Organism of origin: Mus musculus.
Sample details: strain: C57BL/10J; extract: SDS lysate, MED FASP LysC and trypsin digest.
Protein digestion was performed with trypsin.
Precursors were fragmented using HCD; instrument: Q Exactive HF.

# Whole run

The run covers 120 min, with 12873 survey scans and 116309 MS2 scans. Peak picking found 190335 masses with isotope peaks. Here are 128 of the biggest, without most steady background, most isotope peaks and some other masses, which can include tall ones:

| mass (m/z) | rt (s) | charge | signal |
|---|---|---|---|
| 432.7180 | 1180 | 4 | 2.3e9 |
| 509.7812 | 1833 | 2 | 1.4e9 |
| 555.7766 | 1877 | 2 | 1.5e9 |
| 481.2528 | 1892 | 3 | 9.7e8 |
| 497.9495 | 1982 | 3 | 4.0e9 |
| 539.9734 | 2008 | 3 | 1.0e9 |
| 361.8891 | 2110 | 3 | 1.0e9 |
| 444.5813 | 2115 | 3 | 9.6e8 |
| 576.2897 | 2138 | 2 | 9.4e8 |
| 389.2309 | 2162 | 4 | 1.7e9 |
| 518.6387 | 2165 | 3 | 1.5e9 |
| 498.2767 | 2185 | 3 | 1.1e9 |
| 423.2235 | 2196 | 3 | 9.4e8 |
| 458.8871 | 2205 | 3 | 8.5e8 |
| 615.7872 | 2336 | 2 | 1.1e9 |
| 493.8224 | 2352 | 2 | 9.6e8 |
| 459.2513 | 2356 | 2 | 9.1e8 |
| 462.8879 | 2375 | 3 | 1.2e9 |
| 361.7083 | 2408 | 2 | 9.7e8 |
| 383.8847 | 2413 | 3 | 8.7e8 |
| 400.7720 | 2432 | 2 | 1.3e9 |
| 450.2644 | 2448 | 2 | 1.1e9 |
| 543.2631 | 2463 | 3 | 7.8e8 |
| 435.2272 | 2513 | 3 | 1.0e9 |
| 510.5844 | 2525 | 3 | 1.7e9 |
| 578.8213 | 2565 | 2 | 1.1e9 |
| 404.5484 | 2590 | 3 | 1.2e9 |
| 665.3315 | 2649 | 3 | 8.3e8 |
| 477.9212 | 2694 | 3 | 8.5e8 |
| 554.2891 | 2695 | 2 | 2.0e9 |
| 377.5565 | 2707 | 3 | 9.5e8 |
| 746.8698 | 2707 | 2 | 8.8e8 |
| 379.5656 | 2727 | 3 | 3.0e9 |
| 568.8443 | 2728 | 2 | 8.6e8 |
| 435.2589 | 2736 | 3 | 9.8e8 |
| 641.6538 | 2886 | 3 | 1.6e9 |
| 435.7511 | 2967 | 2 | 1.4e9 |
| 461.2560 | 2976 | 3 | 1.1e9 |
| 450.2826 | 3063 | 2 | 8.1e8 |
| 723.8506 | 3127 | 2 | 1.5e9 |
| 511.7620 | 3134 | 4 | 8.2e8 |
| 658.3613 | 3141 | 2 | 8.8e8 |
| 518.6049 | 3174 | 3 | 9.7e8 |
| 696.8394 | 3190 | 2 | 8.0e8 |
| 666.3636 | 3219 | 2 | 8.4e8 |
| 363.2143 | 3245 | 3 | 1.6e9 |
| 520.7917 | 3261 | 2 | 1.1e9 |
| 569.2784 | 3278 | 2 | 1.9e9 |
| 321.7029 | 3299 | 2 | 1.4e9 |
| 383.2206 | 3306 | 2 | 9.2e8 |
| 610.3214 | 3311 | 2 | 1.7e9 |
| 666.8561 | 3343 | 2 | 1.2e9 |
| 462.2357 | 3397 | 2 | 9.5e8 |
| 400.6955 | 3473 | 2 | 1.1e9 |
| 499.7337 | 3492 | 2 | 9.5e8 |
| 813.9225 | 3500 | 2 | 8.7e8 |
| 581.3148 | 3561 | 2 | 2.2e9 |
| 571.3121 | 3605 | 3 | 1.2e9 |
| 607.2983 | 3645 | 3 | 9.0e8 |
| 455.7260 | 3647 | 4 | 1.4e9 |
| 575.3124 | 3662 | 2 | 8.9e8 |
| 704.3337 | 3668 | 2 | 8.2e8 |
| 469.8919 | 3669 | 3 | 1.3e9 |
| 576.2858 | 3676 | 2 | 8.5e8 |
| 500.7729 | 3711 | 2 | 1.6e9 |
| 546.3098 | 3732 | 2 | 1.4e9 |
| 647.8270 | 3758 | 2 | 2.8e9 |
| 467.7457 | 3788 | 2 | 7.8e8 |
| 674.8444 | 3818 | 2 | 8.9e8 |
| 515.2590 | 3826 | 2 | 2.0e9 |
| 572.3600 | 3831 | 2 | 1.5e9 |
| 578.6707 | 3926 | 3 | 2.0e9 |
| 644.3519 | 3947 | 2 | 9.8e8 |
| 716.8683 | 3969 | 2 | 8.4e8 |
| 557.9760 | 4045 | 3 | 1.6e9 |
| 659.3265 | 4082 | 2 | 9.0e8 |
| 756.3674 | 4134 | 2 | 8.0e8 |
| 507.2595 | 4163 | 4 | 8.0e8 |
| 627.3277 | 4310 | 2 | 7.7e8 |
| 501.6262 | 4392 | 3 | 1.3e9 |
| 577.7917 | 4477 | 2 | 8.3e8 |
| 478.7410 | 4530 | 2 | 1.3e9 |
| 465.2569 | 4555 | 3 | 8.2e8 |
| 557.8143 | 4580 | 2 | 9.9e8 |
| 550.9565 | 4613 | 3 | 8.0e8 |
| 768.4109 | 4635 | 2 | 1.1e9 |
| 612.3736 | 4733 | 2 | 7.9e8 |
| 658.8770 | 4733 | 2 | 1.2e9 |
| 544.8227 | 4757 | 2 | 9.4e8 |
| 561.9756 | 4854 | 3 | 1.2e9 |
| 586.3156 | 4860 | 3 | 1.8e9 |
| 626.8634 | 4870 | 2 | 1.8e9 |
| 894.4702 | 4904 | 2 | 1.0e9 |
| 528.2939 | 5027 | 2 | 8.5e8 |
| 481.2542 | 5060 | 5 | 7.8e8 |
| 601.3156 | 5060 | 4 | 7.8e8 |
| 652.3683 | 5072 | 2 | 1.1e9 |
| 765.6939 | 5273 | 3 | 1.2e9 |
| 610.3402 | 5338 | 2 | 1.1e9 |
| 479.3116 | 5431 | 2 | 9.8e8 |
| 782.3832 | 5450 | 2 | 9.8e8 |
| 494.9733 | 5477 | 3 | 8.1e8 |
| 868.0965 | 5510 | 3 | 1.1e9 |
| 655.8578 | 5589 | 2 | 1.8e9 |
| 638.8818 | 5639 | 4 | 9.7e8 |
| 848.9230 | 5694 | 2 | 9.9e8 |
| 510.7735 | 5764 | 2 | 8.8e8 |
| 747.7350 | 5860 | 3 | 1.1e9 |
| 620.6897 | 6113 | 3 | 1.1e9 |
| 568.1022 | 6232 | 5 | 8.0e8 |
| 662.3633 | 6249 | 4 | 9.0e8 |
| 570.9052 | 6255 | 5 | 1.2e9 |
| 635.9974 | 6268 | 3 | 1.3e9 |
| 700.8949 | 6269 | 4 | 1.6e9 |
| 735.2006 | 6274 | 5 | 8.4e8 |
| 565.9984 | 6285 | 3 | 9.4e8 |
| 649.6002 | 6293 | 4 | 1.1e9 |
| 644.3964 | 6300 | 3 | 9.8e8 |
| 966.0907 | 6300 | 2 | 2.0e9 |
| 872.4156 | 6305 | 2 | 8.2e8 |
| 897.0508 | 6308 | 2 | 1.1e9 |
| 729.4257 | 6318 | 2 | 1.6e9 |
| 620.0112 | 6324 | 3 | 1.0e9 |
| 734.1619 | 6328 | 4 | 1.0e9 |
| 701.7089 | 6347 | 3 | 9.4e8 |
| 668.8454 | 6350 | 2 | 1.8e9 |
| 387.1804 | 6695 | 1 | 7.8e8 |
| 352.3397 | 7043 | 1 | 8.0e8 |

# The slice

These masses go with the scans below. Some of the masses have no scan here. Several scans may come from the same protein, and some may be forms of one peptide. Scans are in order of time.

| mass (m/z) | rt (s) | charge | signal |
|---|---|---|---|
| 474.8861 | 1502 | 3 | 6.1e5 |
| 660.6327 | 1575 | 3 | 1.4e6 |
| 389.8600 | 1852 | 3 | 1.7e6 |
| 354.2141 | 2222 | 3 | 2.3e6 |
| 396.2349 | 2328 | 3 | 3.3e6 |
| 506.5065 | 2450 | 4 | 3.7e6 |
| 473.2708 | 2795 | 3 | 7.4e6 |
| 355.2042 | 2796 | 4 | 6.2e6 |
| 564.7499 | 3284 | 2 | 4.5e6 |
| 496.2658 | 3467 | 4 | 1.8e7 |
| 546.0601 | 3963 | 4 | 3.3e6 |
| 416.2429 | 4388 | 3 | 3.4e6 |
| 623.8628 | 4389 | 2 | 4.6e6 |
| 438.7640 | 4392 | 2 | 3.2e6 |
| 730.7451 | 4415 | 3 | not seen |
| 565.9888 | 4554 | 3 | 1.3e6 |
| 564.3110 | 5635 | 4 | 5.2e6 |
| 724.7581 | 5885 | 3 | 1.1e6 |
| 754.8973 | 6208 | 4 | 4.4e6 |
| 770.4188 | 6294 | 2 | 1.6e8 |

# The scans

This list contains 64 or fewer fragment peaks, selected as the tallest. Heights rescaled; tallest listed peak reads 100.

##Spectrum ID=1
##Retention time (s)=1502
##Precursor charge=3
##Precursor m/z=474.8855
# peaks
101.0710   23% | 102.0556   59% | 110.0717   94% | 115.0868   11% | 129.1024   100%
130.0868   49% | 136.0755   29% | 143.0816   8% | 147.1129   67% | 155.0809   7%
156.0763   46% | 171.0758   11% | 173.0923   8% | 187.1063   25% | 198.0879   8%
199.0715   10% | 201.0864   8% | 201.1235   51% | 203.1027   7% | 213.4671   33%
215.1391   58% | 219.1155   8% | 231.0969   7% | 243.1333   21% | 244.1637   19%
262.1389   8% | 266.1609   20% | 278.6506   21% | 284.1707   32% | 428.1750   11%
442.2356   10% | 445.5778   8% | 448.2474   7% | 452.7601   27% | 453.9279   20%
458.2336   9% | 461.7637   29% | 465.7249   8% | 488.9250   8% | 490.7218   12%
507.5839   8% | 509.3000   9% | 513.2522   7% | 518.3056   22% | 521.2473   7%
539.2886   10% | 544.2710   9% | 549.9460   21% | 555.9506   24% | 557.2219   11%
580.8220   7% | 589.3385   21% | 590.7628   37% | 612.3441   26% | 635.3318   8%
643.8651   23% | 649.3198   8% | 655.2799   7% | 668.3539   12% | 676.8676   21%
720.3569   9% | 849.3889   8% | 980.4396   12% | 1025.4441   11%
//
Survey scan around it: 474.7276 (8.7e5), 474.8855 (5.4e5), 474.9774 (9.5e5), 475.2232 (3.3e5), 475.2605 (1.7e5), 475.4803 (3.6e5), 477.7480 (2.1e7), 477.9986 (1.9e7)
Fragment matches:
y1: 156.0763
y5: 649.3198
y6: 720.3569
y7: 849.3889
y8: 980.4396
y8²⁺: 490.7218
y10²⁺: 590.7628
y11²⁺: 655.2799
b2: 243.1333
a2: 215.1391
immonium E: 102.0556
immonium H: 110.0717
Plausible peptides:
1. LEAEMEAARHEH | 99%

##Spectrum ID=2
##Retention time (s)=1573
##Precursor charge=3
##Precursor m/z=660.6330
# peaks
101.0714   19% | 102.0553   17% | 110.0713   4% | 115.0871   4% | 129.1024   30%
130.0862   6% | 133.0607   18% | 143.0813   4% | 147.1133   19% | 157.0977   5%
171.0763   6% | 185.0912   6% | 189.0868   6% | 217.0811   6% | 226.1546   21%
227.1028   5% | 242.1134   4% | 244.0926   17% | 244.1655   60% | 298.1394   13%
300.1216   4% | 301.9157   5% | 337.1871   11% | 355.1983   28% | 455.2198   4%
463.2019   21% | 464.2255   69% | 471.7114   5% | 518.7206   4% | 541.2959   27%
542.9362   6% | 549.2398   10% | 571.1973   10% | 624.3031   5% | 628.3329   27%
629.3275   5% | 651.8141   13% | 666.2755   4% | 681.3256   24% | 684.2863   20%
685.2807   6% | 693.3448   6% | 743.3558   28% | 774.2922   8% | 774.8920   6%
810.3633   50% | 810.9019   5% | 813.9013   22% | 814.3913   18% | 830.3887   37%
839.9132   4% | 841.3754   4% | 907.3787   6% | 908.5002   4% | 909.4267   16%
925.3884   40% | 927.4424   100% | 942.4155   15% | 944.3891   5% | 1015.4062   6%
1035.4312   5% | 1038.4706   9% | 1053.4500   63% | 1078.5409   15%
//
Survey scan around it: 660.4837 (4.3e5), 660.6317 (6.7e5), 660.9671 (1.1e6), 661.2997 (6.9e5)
Fragment matches:
y1: 147.1133
y2: 244.1655
y5: 541.2959
y6: 628.3329
y7: 743.3558
y8: 830.3887
y9: 927.4424
y9²⁺: 464.2255
b2: 226.1546
b3: 355.1983
b6: 624.3031
b7: 681.3256
b8: 810.3633
b9: 925.3884
b9²⁺: 463.2019
b10: 1053.4500
y1-H2O: 129.1024
y1-NH3: 130.0862
y9-H2O: 909.4267
y9-H2O²⁺: 455.2198
y10-NH3: 1038.4706
b3-H2O: 337.1871
b9-H2O: 907.3787
b10-H2O: 1035.4312
b10-NH3²⁺: 518.7206
int(PS-CO): 157.0977
int(PS): 185.0912
int(PE): 227.1028
int(DQ): 244.0926
int(PAE): 298.1394
int(PSD): 300.1216
int(PDGGED): 571.1973
immonium Q: 101.0714
immonium E: 102.0553
Plausible peptides:
1. KPEPDGGEDQPSDSPAEPK | 99%

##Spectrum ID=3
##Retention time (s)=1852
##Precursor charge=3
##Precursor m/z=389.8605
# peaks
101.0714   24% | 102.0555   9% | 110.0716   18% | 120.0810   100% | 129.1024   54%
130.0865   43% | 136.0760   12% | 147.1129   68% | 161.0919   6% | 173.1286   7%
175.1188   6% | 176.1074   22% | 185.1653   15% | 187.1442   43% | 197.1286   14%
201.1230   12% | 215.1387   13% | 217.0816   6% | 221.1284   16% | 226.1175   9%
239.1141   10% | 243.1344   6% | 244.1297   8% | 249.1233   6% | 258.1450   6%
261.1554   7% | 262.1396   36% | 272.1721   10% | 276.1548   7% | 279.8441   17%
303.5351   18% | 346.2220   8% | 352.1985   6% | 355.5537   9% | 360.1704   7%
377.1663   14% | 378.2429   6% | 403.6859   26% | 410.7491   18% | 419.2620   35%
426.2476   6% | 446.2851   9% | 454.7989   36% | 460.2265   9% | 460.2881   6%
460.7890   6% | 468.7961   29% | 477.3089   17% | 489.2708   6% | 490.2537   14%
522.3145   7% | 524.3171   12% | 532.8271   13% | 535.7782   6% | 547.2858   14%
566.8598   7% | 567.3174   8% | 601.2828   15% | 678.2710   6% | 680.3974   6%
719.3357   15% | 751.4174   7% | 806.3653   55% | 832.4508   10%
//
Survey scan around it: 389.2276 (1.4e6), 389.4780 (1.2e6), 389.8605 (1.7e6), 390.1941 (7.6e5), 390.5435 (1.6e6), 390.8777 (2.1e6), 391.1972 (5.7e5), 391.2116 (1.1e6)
Fragment matches:
y1: 147.1129
y2: 262.1396
y4: 547.2858
y6: 719.3357
y6²⁺: 360.1704
y7: 806.3653
y7²⁺: 403.6859
y8²⁺: 460.2265
b2: 249.1233
y1-H2O: 129.1024
y1-NH3: 130.0865
y2-H2O: 244.1297
a2: 221.1284
int(ISG): 258.1450
immonium E: 102.0555
immonium F: 120.0810
Plausible peptides:
1. FTISGDERDK | 99%

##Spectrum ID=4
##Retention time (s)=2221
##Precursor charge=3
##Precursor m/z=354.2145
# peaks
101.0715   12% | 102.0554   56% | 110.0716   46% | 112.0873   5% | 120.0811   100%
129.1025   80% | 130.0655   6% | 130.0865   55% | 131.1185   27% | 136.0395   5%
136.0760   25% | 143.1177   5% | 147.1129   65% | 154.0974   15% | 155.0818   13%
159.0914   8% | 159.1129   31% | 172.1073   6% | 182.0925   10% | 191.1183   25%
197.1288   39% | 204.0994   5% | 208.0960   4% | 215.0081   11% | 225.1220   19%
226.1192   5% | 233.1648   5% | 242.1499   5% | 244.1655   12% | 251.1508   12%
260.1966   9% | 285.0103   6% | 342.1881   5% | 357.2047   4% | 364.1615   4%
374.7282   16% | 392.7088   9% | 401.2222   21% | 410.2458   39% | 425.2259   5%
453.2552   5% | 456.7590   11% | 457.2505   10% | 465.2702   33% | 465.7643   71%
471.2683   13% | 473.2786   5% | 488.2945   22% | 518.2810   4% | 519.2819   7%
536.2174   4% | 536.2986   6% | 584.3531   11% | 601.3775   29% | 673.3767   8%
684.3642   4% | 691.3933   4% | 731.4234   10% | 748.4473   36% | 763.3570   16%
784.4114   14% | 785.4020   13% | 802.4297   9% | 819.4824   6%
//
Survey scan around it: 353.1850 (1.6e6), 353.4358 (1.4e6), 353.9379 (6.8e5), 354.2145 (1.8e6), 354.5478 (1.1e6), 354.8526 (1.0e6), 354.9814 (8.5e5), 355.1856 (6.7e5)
Fragment matches:
y1: 147.1129
y4: 488.2945
y5: 601.3775
y6: 748.4473
y6²⁺: 374.7282
y7: 819.4824
y7²⁺: 410.2458
b2: 242.1499
y1-H2O: 129.1025
y1-NH3: 130.0865
y4-NH3: 471.2683
y5-NH3: 584.3531
y6-NH3: 731.4234
y8-NH3²⁺: 465.7643
b2-NH3: 225.1220
int(RAN): 342.1881
immonium Q: 101.0715
immonium R-NH3: 112.0873
immonium F: 120.0811
Plausible peptides:
1. IQAFIRANK | 99%

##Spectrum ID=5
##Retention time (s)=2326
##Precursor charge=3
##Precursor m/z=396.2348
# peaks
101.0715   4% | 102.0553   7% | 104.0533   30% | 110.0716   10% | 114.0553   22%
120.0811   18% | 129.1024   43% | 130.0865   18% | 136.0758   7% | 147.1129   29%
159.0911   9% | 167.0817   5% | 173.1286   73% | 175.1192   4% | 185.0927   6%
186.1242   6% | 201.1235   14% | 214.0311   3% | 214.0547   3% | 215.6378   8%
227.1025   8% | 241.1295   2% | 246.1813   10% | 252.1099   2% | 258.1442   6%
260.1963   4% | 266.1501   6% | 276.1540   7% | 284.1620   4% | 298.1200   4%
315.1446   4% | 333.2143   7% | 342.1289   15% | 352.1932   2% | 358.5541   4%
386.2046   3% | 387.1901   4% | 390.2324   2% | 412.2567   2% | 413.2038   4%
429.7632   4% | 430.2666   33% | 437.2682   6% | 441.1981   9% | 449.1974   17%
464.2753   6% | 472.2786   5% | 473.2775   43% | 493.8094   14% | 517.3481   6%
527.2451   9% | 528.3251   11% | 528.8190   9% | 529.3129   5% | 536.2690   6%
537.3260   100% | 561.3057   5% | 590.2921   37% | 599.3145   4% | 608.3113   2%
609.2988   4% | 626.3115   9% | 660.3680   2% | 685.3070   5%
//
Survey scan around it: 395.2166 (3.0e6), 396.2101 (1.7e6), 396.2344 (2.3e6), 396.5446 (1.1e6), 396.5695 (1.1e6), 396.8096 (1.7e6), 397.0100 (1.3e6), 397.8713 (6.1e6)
Fragment matches:
y1: 147.1129
y4: 517.3481
y7²⁺: 437.2682
y8²⁺: 493.8094
y9²⁺: 537.3260
y9³⁺: 358.5541
b1: 114.0553
b5: 599.3145
b7²⁺: 386.2046
y1-H2O: 129.1024
y1-NH3: 130.0865
y9-H2O²⁺: 528.3251
p-H2O³⁺: 390.2324
immonium E: 102.0553
Plausible peptides:
1. (+42.01)-ASLREATLRK | 99%
Probably co-isolated: GKPEDVMPSVK (3+, m/z 396.21): b2 186.1242, y2 246.1813, y3 333.2143, y4 430.2666, b5 527.2451, y5 561.3057, b6 626.3115

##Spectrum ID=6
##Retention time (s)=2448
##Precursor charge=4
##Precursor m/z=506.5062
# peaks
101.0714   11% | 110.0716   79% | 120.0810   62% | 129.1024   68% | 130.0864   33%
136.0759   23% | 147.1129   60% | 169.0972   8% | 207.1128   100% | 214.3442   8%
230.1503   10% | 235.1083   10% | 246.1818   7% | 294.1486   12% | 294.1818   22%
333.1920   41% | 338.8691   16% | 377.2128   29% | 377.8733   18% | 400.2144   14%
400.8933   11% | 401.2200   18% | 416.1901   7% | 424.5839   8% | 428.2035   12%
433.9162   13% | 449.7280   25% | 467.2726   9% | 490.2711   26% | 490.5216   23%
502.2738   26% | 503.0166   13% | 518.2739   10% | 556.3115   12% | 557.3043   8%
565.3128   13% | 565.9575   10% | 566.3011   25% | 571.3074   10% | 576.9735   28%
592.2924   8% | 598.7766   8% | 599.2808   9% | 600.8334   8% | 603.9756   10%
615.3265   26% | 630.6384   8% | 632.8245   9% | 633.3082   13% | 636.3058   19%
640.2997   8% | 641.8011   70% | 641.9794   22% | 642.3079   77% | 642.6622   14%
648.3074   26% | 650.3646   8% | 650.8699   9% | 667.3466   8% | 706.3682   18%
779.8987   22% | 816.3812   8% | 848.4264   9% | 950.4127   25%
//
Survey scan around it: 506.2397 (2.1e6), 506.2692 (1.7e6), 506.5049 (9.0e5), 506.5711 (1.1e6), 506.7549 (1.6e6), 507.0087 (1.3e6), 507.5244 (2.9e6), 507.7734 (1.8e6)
Fragment matches:
y1: 147.1129
y2: 294.1818
y4: 518.2739
y5: 615.3265
y10²⁺: 632.8245
y11²⁺: 706.3682
y12²⁺: 779.8987
y13²⁺: 848.4264
y13³⁺: 565.9575
y14³⁺: 603.9756
y15³⁺: 641.9794
b10²⁺: 648.3074
y1-H2O: 129.1024
y1-NH3: 130.0864
immonium H: 110.0716
immonium F: 120.0810
Plausible peptides:
1. VNNHFFHRENLPSHFK | 99%

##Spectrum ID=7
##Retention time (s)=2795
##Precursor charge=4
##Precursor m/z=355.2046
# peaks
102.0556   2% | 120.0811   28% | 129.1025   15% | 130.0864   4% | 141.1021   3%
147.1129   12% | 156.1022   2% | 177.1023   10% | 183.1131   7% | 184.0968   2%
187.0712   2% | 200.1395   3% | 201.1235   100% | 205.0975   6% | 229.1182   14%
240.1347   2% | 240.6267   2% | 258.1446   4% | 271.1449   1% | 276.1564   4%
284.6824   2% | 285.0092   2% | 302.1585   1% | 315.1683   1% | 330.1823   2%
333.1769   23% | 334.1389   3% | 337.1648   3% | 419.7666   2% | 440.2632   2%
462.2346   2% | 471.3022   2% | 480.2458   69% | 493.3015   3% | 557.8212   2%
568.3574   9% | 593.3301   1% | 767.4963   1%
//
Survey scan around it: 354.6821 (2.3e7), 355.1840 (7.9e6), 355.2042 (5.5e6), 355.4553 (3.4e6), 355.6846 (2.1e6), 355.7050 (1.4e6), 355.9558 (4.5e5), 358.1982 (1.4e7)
Fragment matches:
y1: 147.1129
y4: 471.3022
y5: 568.3574
y5²⁺: 284.6824
y7: 767.4963
y8²⁺: 419.7666
y9²⁺: 493.3015
y10²⁺: 557.8212
b2: 205.0975
y1-H2O: 129.1025
y1-NH3: 130.0864
a2: 177.1023
immonium E: 102.0556
immonium F: 120.0811
Plausible peptides:
1. GFVEFAAKPPARK | 99%

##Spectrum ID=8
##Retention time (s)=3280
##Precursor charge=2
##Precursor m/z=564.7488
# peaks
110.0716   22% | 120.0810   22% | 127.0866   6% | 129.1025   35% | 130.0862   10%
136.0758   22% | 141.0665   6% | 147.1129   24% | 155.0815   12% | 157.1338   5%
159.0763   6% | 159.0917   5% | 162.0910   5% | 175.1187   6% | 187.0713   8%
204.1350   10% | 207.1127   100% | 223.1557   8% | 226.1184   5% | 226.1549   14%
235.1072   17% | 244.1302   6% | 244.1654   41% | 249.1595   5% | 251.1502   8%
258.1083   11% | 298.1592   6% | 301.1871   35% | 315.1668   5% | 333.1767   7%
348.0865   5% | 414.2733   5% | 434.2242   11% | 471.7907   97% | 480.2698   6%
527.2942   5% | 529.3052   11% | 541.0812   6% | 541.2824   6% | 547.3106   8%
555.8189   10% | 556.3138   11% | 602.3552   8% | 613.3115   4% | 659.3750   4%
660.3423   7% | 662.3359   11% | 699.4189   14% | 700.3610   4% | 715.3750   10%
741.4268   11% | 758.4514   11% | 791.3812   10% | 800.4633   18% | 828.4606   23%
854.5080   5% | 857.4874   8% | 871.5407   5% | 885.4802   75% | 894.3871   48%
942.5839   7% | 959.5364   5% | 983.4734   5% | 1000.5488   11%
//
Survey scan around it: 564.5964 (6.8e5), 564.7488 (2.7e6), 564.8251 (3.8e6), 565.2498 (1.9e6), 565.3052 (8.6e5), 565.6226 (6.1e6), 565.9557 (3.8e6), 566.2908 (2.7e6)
Fragment matches:
y1: 147.1129
y2: 204.1350
y3: 333.1767
y4: 434.2242
y5: 547.3106
y6: 662.3359
y7: 791.3812
y8: 894.3871
b2: 235.1072
y1-H2O: 129.1025
y1-NH3: 130.0862
y3-H2O: 315.1668
a2: 207.1127
int(CED): 348.0865
immonium F: 120.0810
Plausible peptides:
1. SFCEDLTEGK | 99%

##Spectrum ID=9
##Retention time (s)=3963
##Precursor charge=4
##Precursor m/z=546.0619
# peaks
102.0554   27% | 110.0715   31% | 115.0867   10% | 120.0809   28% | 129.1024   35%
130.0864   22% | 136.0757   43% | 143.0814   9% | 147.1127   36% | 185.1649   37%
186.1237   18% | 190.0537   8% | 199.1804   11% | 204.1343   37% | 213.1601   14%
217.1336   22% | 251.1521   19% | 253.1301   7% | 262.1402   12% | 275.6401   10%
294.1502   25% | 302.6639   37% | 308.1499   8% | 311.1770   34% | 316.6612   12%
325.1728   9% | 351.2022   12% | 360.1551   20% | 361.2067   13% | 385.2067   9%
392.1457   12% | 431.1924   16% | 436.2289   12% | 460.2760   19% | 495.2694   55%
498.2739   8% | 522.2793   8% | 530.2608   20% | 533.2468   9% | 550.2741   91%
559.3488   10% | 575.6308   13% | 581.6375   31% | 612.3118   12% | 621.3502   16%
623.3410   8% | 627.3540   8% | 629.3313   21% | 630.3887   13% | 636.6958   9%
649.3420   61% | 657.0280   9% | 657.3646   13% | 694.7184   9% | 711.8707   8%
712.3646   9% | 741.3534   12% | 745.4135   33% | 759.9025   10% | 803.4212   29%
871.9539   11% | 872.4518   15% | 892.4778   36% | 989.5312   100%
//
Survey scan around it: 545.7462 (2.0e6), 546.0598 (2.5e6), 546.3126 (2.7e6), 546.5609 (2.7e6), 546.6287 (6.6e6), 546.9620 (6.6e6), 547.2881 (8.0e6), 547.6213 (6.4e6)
Fragment matches:
y1: 147.1127
y2: 204.1343
y12²⁺: 621.3502
y15²⁺: 759.9025
y16²⁺: 803.4212
y17²⁺: 871.9539
y17³⁺: 581.6375
y19³⁺: 657.0280
y20³⁺: 694.7184
b2: 213.1601
b19²⁺: 989.5312
y1-H2O: 129.1024
y1-NH3: 130.0864
y2-H2O: 186.1237
a2: 185.1649
immonium H: 110.0715
immonium Y: 136.0757
y19³⁺ M+1: 657.3646
y17²⁺ M+1: 872.4518
Plausible peptides:
1. VLLIHSGGYSQRLPNASALGK | 90%

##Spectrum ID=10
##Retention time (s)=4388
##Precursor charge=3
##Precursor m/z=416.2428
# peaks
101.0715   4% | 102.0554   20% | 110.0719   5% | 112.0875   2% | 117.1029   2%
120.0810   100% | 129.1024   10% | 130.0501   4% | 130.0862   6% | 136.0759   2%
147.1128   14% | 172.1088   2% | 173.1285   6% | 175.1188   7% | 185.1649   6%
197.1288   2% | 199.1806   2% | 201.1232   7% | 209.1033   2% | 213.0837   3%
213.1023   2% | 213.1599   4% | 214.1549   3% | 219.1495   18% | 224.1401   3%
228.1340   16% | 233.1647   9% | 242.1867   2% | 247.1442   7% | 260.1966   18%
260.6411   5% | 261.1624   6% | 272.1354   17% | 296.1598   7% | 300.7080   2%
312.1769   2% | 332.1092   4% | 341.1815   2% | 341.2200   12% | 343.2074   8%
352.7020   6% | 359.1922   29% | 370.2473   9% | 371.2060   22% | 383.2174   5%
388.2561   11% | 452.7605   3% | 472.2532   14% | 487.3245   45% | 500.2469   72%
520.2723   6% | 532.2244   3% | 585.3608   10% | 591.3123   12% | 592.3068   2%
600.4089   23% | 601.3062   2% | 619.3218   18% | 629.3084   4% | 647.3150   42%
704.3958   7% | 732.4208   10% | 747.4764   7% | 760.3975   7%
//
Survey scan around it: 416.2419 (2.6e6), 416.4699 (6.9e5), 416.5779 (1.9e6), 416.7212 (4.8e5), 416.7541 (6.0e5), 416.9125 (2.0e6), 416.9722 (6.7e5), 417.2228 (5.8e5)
Fragment matches:
y1: 147.1128
y2: 260.1966
y3: 388.2561
y4: 487.3245
y5: 600.4089
y5²⁺: 300.7080
y6: 747.4764
b2: 272.1354
b3: 371.2060
b4: 500.2469
b5: 647.3150
b6: 760.3975
y1-H2O: 129.1024
y1-NH3: 130.0862
y2-H2O: 242.1867
y3-H2O: 370.2473
b5-H2O: 629.3084
a3: 343.2074
a4: 472.2532
a5: 619.3218
int(LV-CO): 185.1649
int(LV): 213.1599
int(VQ): 228.1340
int(FL-CO): 233.1647
int(FL): 261.1624
int(LVQ): 341.2200
immonium Q: 101.0715
immonium E: 102.0554
immonium R-NH3: 112.0875
immonium F: 120.0810
Plausible peptides:
1. RDVEFLVQLK | 99%

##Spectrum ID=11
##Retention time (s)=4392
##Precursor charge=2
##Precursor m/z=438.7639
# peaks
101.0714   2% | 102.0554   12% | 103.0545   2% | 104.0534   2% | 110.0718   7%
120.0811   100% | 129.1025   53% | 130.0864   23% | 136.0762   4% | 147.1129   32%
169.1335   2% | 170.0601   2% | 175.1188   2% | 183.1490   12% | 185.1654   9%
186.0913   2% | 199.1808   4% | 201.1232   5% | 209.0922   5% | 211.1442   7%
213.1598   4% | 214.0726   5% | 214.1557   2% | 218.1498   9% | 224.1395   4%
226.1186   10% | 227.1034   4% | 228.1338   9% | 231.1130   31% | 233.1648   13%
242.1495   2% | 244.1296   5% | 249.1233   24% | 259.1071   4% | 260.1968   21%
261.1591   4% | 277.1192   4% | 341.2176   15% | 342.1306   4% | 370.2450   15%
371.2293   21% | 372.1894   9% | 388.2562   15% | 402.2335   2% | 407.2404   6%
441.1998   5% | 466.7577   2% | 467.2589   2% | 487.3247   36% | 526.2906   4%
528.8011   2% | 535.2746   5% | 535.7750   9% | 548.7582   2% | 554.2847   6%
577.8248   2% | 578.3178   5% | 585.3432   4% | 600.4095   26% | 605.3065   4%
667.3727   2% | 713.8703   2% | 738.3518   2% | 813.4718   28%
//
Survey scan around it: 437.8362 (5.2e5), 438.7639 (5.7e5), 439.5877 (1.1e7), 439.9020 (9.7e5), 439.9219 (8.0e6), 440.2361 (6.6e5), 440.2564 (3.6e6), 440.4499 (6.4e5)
Relative to scan 10, this peptide measures about 370.19 Da lighter. Recurring here: that scan's y1, y2, y3, y4 and y5. Shifted by that mass: scan 10's b5 to 277.1192 (b2 here).
Fragment matches:
y1: 147.1129
y2: 260.1968
y3: 388.2562
y4: 487.3247
y5: 600.4095
b2: 277.1192
y1-H2O: 129.1025
y1-NH3: 130.0864
y3-H2O: 370.2450
y3-NH3: 371.2293
b2-H2O: 259.1071
b3-H2O: 372.1894
a1: 102.0554
a2: 249.1233
int(LV-CO): 185.1654
int(LV): 213.1598
int(QL-CO): 214.1557
int(VQ): 228.1338
int(FL-CO): 233.1648
int(QL): 242.1495
int(FL): 261.1591
int(LVQ): 341.2176
immonium Q: 101.0714
immonium F: 120.0811
Plausible peptides:
1. EFLVQLK | 98%

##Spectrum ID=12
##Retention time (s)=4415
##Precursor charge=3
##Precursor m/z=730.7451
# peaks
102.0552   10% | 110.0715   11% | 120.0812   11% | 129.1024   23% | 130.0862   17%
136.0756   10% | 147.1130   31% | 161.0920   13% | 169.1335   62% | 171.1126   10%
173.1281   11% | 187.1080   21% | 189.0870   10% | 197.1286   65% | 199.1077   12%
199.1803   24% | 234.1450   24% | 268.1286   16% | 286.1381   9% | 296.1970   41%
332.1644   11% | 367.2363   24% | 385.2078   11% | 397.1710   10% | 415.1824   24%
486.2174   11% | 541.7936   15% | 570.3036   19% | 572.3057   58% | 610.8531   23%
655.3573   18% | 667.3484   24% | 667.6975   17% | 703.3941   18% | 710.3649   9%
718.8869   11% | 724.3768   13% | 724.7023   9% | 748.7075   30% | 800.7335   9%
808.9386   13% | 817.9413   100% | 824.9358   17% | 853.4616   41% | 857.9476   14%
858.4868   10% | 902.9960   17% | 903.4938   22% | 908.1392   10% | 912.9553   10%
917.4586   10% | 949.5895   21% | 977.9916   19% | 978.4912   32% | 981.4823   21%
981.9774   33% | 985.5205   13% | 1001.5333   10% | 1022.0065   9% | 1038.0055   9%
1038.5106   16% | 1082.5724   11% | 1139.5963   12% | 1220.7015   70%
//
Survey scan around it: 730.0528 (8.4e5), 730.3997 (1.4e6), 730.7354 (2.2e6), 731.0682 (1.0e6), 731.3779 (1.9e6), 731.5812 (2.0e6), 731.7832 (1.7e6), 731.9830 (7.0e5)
Fragment matches: none made
Plausible peptides: none found

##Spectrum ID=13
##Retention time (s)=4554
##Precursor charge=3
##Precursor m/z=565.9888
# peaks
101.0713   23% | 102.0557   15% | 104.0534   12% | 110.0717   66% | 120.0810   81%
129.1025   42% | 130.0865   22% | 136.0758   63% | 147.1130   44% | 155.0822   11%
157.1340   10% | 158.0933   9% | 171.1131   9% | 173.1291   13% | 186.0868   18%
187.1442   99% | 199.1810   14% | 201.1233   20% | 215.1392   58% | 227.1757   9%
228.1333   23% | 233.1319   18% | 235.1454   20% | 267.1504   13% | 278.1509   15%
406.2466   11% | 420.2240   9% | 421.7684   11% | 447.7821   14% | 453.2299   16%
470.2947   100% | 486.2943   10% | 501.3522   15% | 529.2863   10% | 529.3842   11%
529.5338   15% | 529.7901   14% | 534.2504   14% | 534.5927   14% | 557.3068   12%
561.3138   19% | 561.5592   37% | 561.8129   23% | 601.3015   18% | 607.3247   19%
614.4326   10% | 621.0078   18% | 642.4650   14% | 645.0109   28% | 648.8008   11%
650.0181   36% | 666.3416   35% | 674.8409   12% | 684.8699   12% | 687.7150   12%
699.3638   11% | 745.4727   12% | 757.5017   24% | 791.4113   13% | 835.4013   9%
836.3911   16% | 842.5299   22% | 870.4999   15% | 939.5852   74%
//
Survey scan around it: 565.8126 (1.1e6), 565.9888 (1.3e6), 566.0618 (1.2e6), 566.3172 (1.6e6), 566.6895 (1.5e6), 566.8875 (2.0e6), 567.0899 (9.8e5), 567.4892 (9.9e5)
Fragment matches:
y1: 147.1130
y4: 501.3522
y5: 614.4326
y6: 745.4727
y7: 842.5299
y7²⁺: 421.7684
y8: 939.5852
y8²⁺: 470.2947
y12²⁺: 684.8699
b2: 215.1392
y1-H2O: 129.1025
y1-NH3: 130.0865
a2: 187.1442
immonium E: 102.0557
immonium M: 104.0534
Plausible peptides:
1. TLINAEDPPMIVVRK | 99%

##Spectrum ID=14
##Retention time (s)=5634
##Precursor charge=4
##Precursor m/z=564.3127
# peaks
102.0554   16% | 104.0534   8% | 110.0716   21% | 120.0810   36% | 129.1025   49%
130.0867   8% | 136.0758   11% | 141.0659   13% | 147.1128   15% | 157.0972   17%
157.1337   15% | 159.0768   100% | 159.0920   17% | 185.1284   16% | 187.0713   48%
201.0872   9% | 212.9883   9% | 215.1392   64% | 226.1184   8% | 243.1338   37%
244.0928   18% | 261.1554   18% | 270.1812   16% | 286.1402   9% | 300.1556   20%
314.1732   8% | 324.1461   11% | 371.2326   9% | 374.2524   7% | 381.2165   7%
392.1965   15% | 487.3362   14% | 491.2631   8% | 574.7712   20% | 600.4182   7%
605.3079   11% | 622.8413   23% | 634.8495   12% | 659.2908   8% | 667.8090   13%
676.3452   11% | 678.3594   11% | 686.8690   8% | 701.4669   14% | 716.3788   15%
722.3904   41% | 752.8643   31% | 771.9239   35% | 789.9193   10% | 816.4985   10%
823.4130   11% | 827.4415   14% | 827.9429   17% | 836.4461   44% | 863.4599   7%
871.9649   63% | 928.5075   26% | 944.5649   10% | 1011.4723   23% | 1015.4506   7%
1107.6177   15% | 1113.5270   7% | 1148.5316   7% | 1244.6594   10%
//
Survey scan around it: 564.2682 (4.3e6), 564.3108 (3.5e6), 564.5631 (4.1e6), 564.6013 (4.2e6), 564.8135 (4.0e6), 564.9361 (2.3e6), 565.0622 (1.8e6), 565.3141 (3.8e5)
Fragment matches:
y1: 147.1128
y3: 374.2524
y4: 487.3362
y5: 600.4182
y6: 701.4669
y7: 816.4985
y9: 1107.6177
y10²⁺: 622.8413
y11²⁺: 686.8690
y12²⁺: 722.3904
y13²⁺: 771.9239
y14²⁺: 836.4461
y15²⁺: 871.9649
y16²⁺: 928.5075
b2: 243.1338
b3: 300.1556
y1-H2O: 129.1025
y1-NH3: 130.0867
y11-NH3²⁺: 678.3594
y14-H2O²⁺: 827.4415
b4-H2O: 381.2165
a2: 215.1392
int(GV): 157.0972
int(LA-CO): 157.1337
int(LA): 185.1284
int(AE): 201.0872
int(GVL): 270.1812
int(EGV): 286.1402
int(LAE): 314.1732
immonium E: 102.0554
immonium H: 110.0716
immonium Y: 136.0758
y14-H2O²⁺ M+1: 827.9429
Plausible peptides:
1. LEGVLAEVAQHYQDTLIRAK | 99%
Probably co-isolated: DAGLWHGMFANVMNK (3+, m/z 564.27): b2 187.0713, b3 244.0928, y2 261.1554, y3 392.1965, y4 491.2631, y5 605.3079, y6 676.3452, y7 823.4130, y9 1011.4723, b9 1015.4506, y10 1148.5316

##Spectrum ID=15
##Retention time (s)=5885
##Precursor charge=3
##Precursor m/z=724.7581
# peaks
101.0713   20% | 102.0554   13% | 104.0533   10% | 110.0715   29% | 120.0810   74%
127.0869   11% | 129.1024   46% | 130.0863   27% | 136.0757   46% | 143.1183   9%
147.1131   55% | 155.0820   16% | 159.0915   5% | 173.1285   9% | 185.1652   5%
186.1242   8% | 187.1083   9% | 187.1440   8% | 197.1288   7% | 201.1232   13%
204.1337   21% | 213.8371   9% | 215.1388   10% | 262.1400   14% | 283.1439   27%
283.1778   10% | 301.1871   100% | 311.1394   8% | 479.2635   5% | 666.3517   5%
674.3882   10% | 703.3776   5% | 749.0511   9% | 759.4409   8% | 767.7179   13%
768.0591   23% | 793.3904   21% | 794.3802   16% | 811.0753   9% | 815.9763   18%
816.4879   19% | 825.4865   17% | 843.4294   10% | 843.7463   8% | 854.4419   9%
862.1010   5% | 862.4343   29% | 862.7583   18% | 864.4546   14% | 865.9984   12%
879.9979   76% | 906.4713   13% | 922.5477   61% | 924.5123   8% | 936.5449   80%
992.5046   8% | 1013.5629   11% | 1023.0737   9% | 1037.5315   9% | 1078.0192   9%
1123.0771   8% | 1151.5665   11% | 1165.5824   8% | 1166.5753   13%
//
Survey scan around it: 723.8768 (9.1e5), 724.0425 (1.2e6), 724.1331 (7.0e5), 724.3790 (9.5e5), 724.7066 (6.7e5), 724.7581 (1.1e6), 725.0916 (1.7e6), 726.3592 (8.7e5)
Fragment matches:
y1: 147.1131
y2: 204.1337
y3: 301.1871
y11²⁺: 674.3882
b7: 825.4865
b8: 922.5477
b12²⁺: 759.4409
b13²⁺: 815.9763
b14²⁺: 879.9979
b15²⁺: 936.5449
b17²⁺: 1013.5629
y1-H2O: 129.1024
y1-NH3: 130.0863
y2-H2O: 186.1242
y2-NH3: 187.1083
b5-H2O²⁺: 283.1778
int(PG-CO): 127.0869
int(PG): 155.0820
immonium Q: 101.0713
immonium E: 102.0554
immonium Y: 136.0757
Plausible peptides:
1. AERILLEPYRYLLQLPGK | 90%

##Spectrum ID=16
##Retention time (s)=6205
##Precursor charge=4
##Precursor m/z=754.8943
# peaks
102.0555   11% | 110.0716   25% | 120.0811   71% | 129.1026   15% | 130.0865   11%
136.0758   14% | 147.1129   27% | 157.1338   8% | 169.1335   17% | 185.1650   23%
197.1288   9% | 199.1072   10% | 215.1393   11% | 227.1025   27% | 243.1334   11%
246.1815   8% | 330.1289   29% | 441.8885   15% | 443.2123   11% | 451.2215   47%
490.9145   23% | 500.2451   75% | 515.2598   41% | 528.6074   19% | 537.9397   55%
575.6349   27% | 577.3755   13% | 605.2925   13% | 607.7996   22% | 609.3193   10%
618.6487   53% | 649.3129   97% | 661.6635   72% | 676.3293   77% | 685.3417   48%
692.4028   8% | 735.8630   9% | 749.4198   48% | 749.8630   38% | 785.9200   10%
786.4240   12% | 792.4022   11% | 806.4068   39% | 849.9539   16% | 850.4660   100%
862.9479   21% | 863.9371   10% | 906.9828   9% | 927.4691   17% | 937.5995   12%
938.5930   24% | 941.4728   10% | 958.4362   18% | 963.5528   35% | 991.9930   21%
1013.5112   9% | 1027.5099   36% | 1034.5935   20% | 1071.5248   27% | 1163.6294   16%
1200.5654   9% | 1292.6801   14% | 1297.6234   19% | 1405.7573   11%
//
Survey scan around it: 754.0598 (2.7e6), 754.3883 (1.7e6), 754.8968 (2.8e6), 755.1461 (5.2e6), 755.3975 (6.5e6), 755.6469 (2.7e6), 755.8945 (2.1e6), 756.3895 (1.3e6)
Fragment matches:
y1: 147.1129
y2: 246.1815
y5: 577.3755
y6: 692.4028
y7: 749.4198
y8: 850.4660
y9: 963.5528
y10: 1034.5935
y11: 1163.6294
y12: 1292.6801
y13: 1405.7573
y1-H2O: 129.1026
y1-NH3: 130.0865
int(EEA): 330.1289
int(LEEA): 443.2123
immonium E: 102.0555
immonium H: 110.0716
immonium F: 120.0811
Plausible peptides:
1. PREVREFNGQHFILEEAITGDFALVK selected as M+1 | 90%

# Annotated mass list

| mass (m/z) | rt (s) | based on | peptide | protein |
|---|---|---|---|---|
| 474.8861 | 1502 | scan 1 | LEAEMEAARHEH | Pspc1 |
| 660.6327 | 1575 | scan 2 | KPEPDGGEDQPSDSPAEPK | Otud7b |
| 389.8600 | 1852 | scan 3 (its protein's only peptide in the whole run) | FTISGDERDK | Naaa (rests on one peptide) |
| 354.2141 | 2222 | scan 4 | IQAFIRANK | Iqgap1 |
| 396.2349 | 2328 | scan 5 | (+42.01)-ASLREATLRK | Fpgt |
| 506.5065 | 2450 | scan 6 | VNNHFFHRENLPSHFK | Pip4k2c |
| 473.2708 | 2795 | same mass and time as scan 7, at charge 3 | GFVEFAAKPPARK | Pspc1 |
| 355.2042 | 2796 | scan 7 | GFVEFAAKPPARK | Pspc1 |
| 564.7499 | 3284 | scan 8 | SFCEDLTEGK | Ggps1 |
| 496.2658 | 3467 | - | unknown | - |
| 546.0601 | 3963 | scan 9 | VLLIHSGGYSQRLPNASALGK | Fpgt |
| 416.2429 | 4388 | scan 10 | RDVEFLVQLK | Pip4k2c |
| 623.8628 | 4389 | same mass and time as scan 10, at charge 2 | RDVEFLVQLK | Pip4k2c |
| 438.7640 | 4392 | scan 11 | EFLVQLK | Pip4k2c (or a close relative) |
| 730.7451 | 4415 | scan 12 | unknown | - |
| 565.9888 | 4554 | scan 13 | TLINAEDPPMIVVRK | Iqgap1 |
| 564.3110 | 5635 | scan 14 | LEGVLAEVAQHYQDTLIRAK | Iqgap1 |
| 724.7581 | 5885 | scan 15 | AERILLEPYRYLLQLPGK | Ggps1 |
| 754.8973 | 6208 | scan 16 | PREVREFNGQHFILEEAITGDFALVK selected as M+1 | - |
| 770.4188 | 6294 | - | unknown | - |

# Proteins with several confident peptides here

- Scans 1 and 7: 2 peptides of Paraspeckle component 1 (Pspc1, Q8R326). These scans cover residues 198-210 and 303-314 of its 523 residues.
- Scans 4, 13 and 14: 3 peptides of Ras GTPase-activating-like protein IQGAP1 (Iqgap1, Q9JKF1). These scans cover residues 568-587, 842-850 and 857-871 of its 1657 residues.
- Scans 5 and 9: 2 peptides of Fucose-1-phosphate guanylyltransferase (Fpgt, G5E8F4). These scans cover residues 2-11 and 101-121 of its 590 residues.
- Scans 6, 10 and 11: 3 peptides of Phosphatidylinositol 5-phosphate 4-kinase type-2 gamma (Pip4k2c, Q91XU3). These scans cover residues 84-99 and 268-277 of its 421 residues. 1 of the peptides could also come from a close relative.
- Scans 8 and 15: 2 peptides of Geranylgeranyl pyrophosphate synthase (Ggps1, Q9WTN0). These scans cover residues 8-25 and 203-212 of its 300 residues.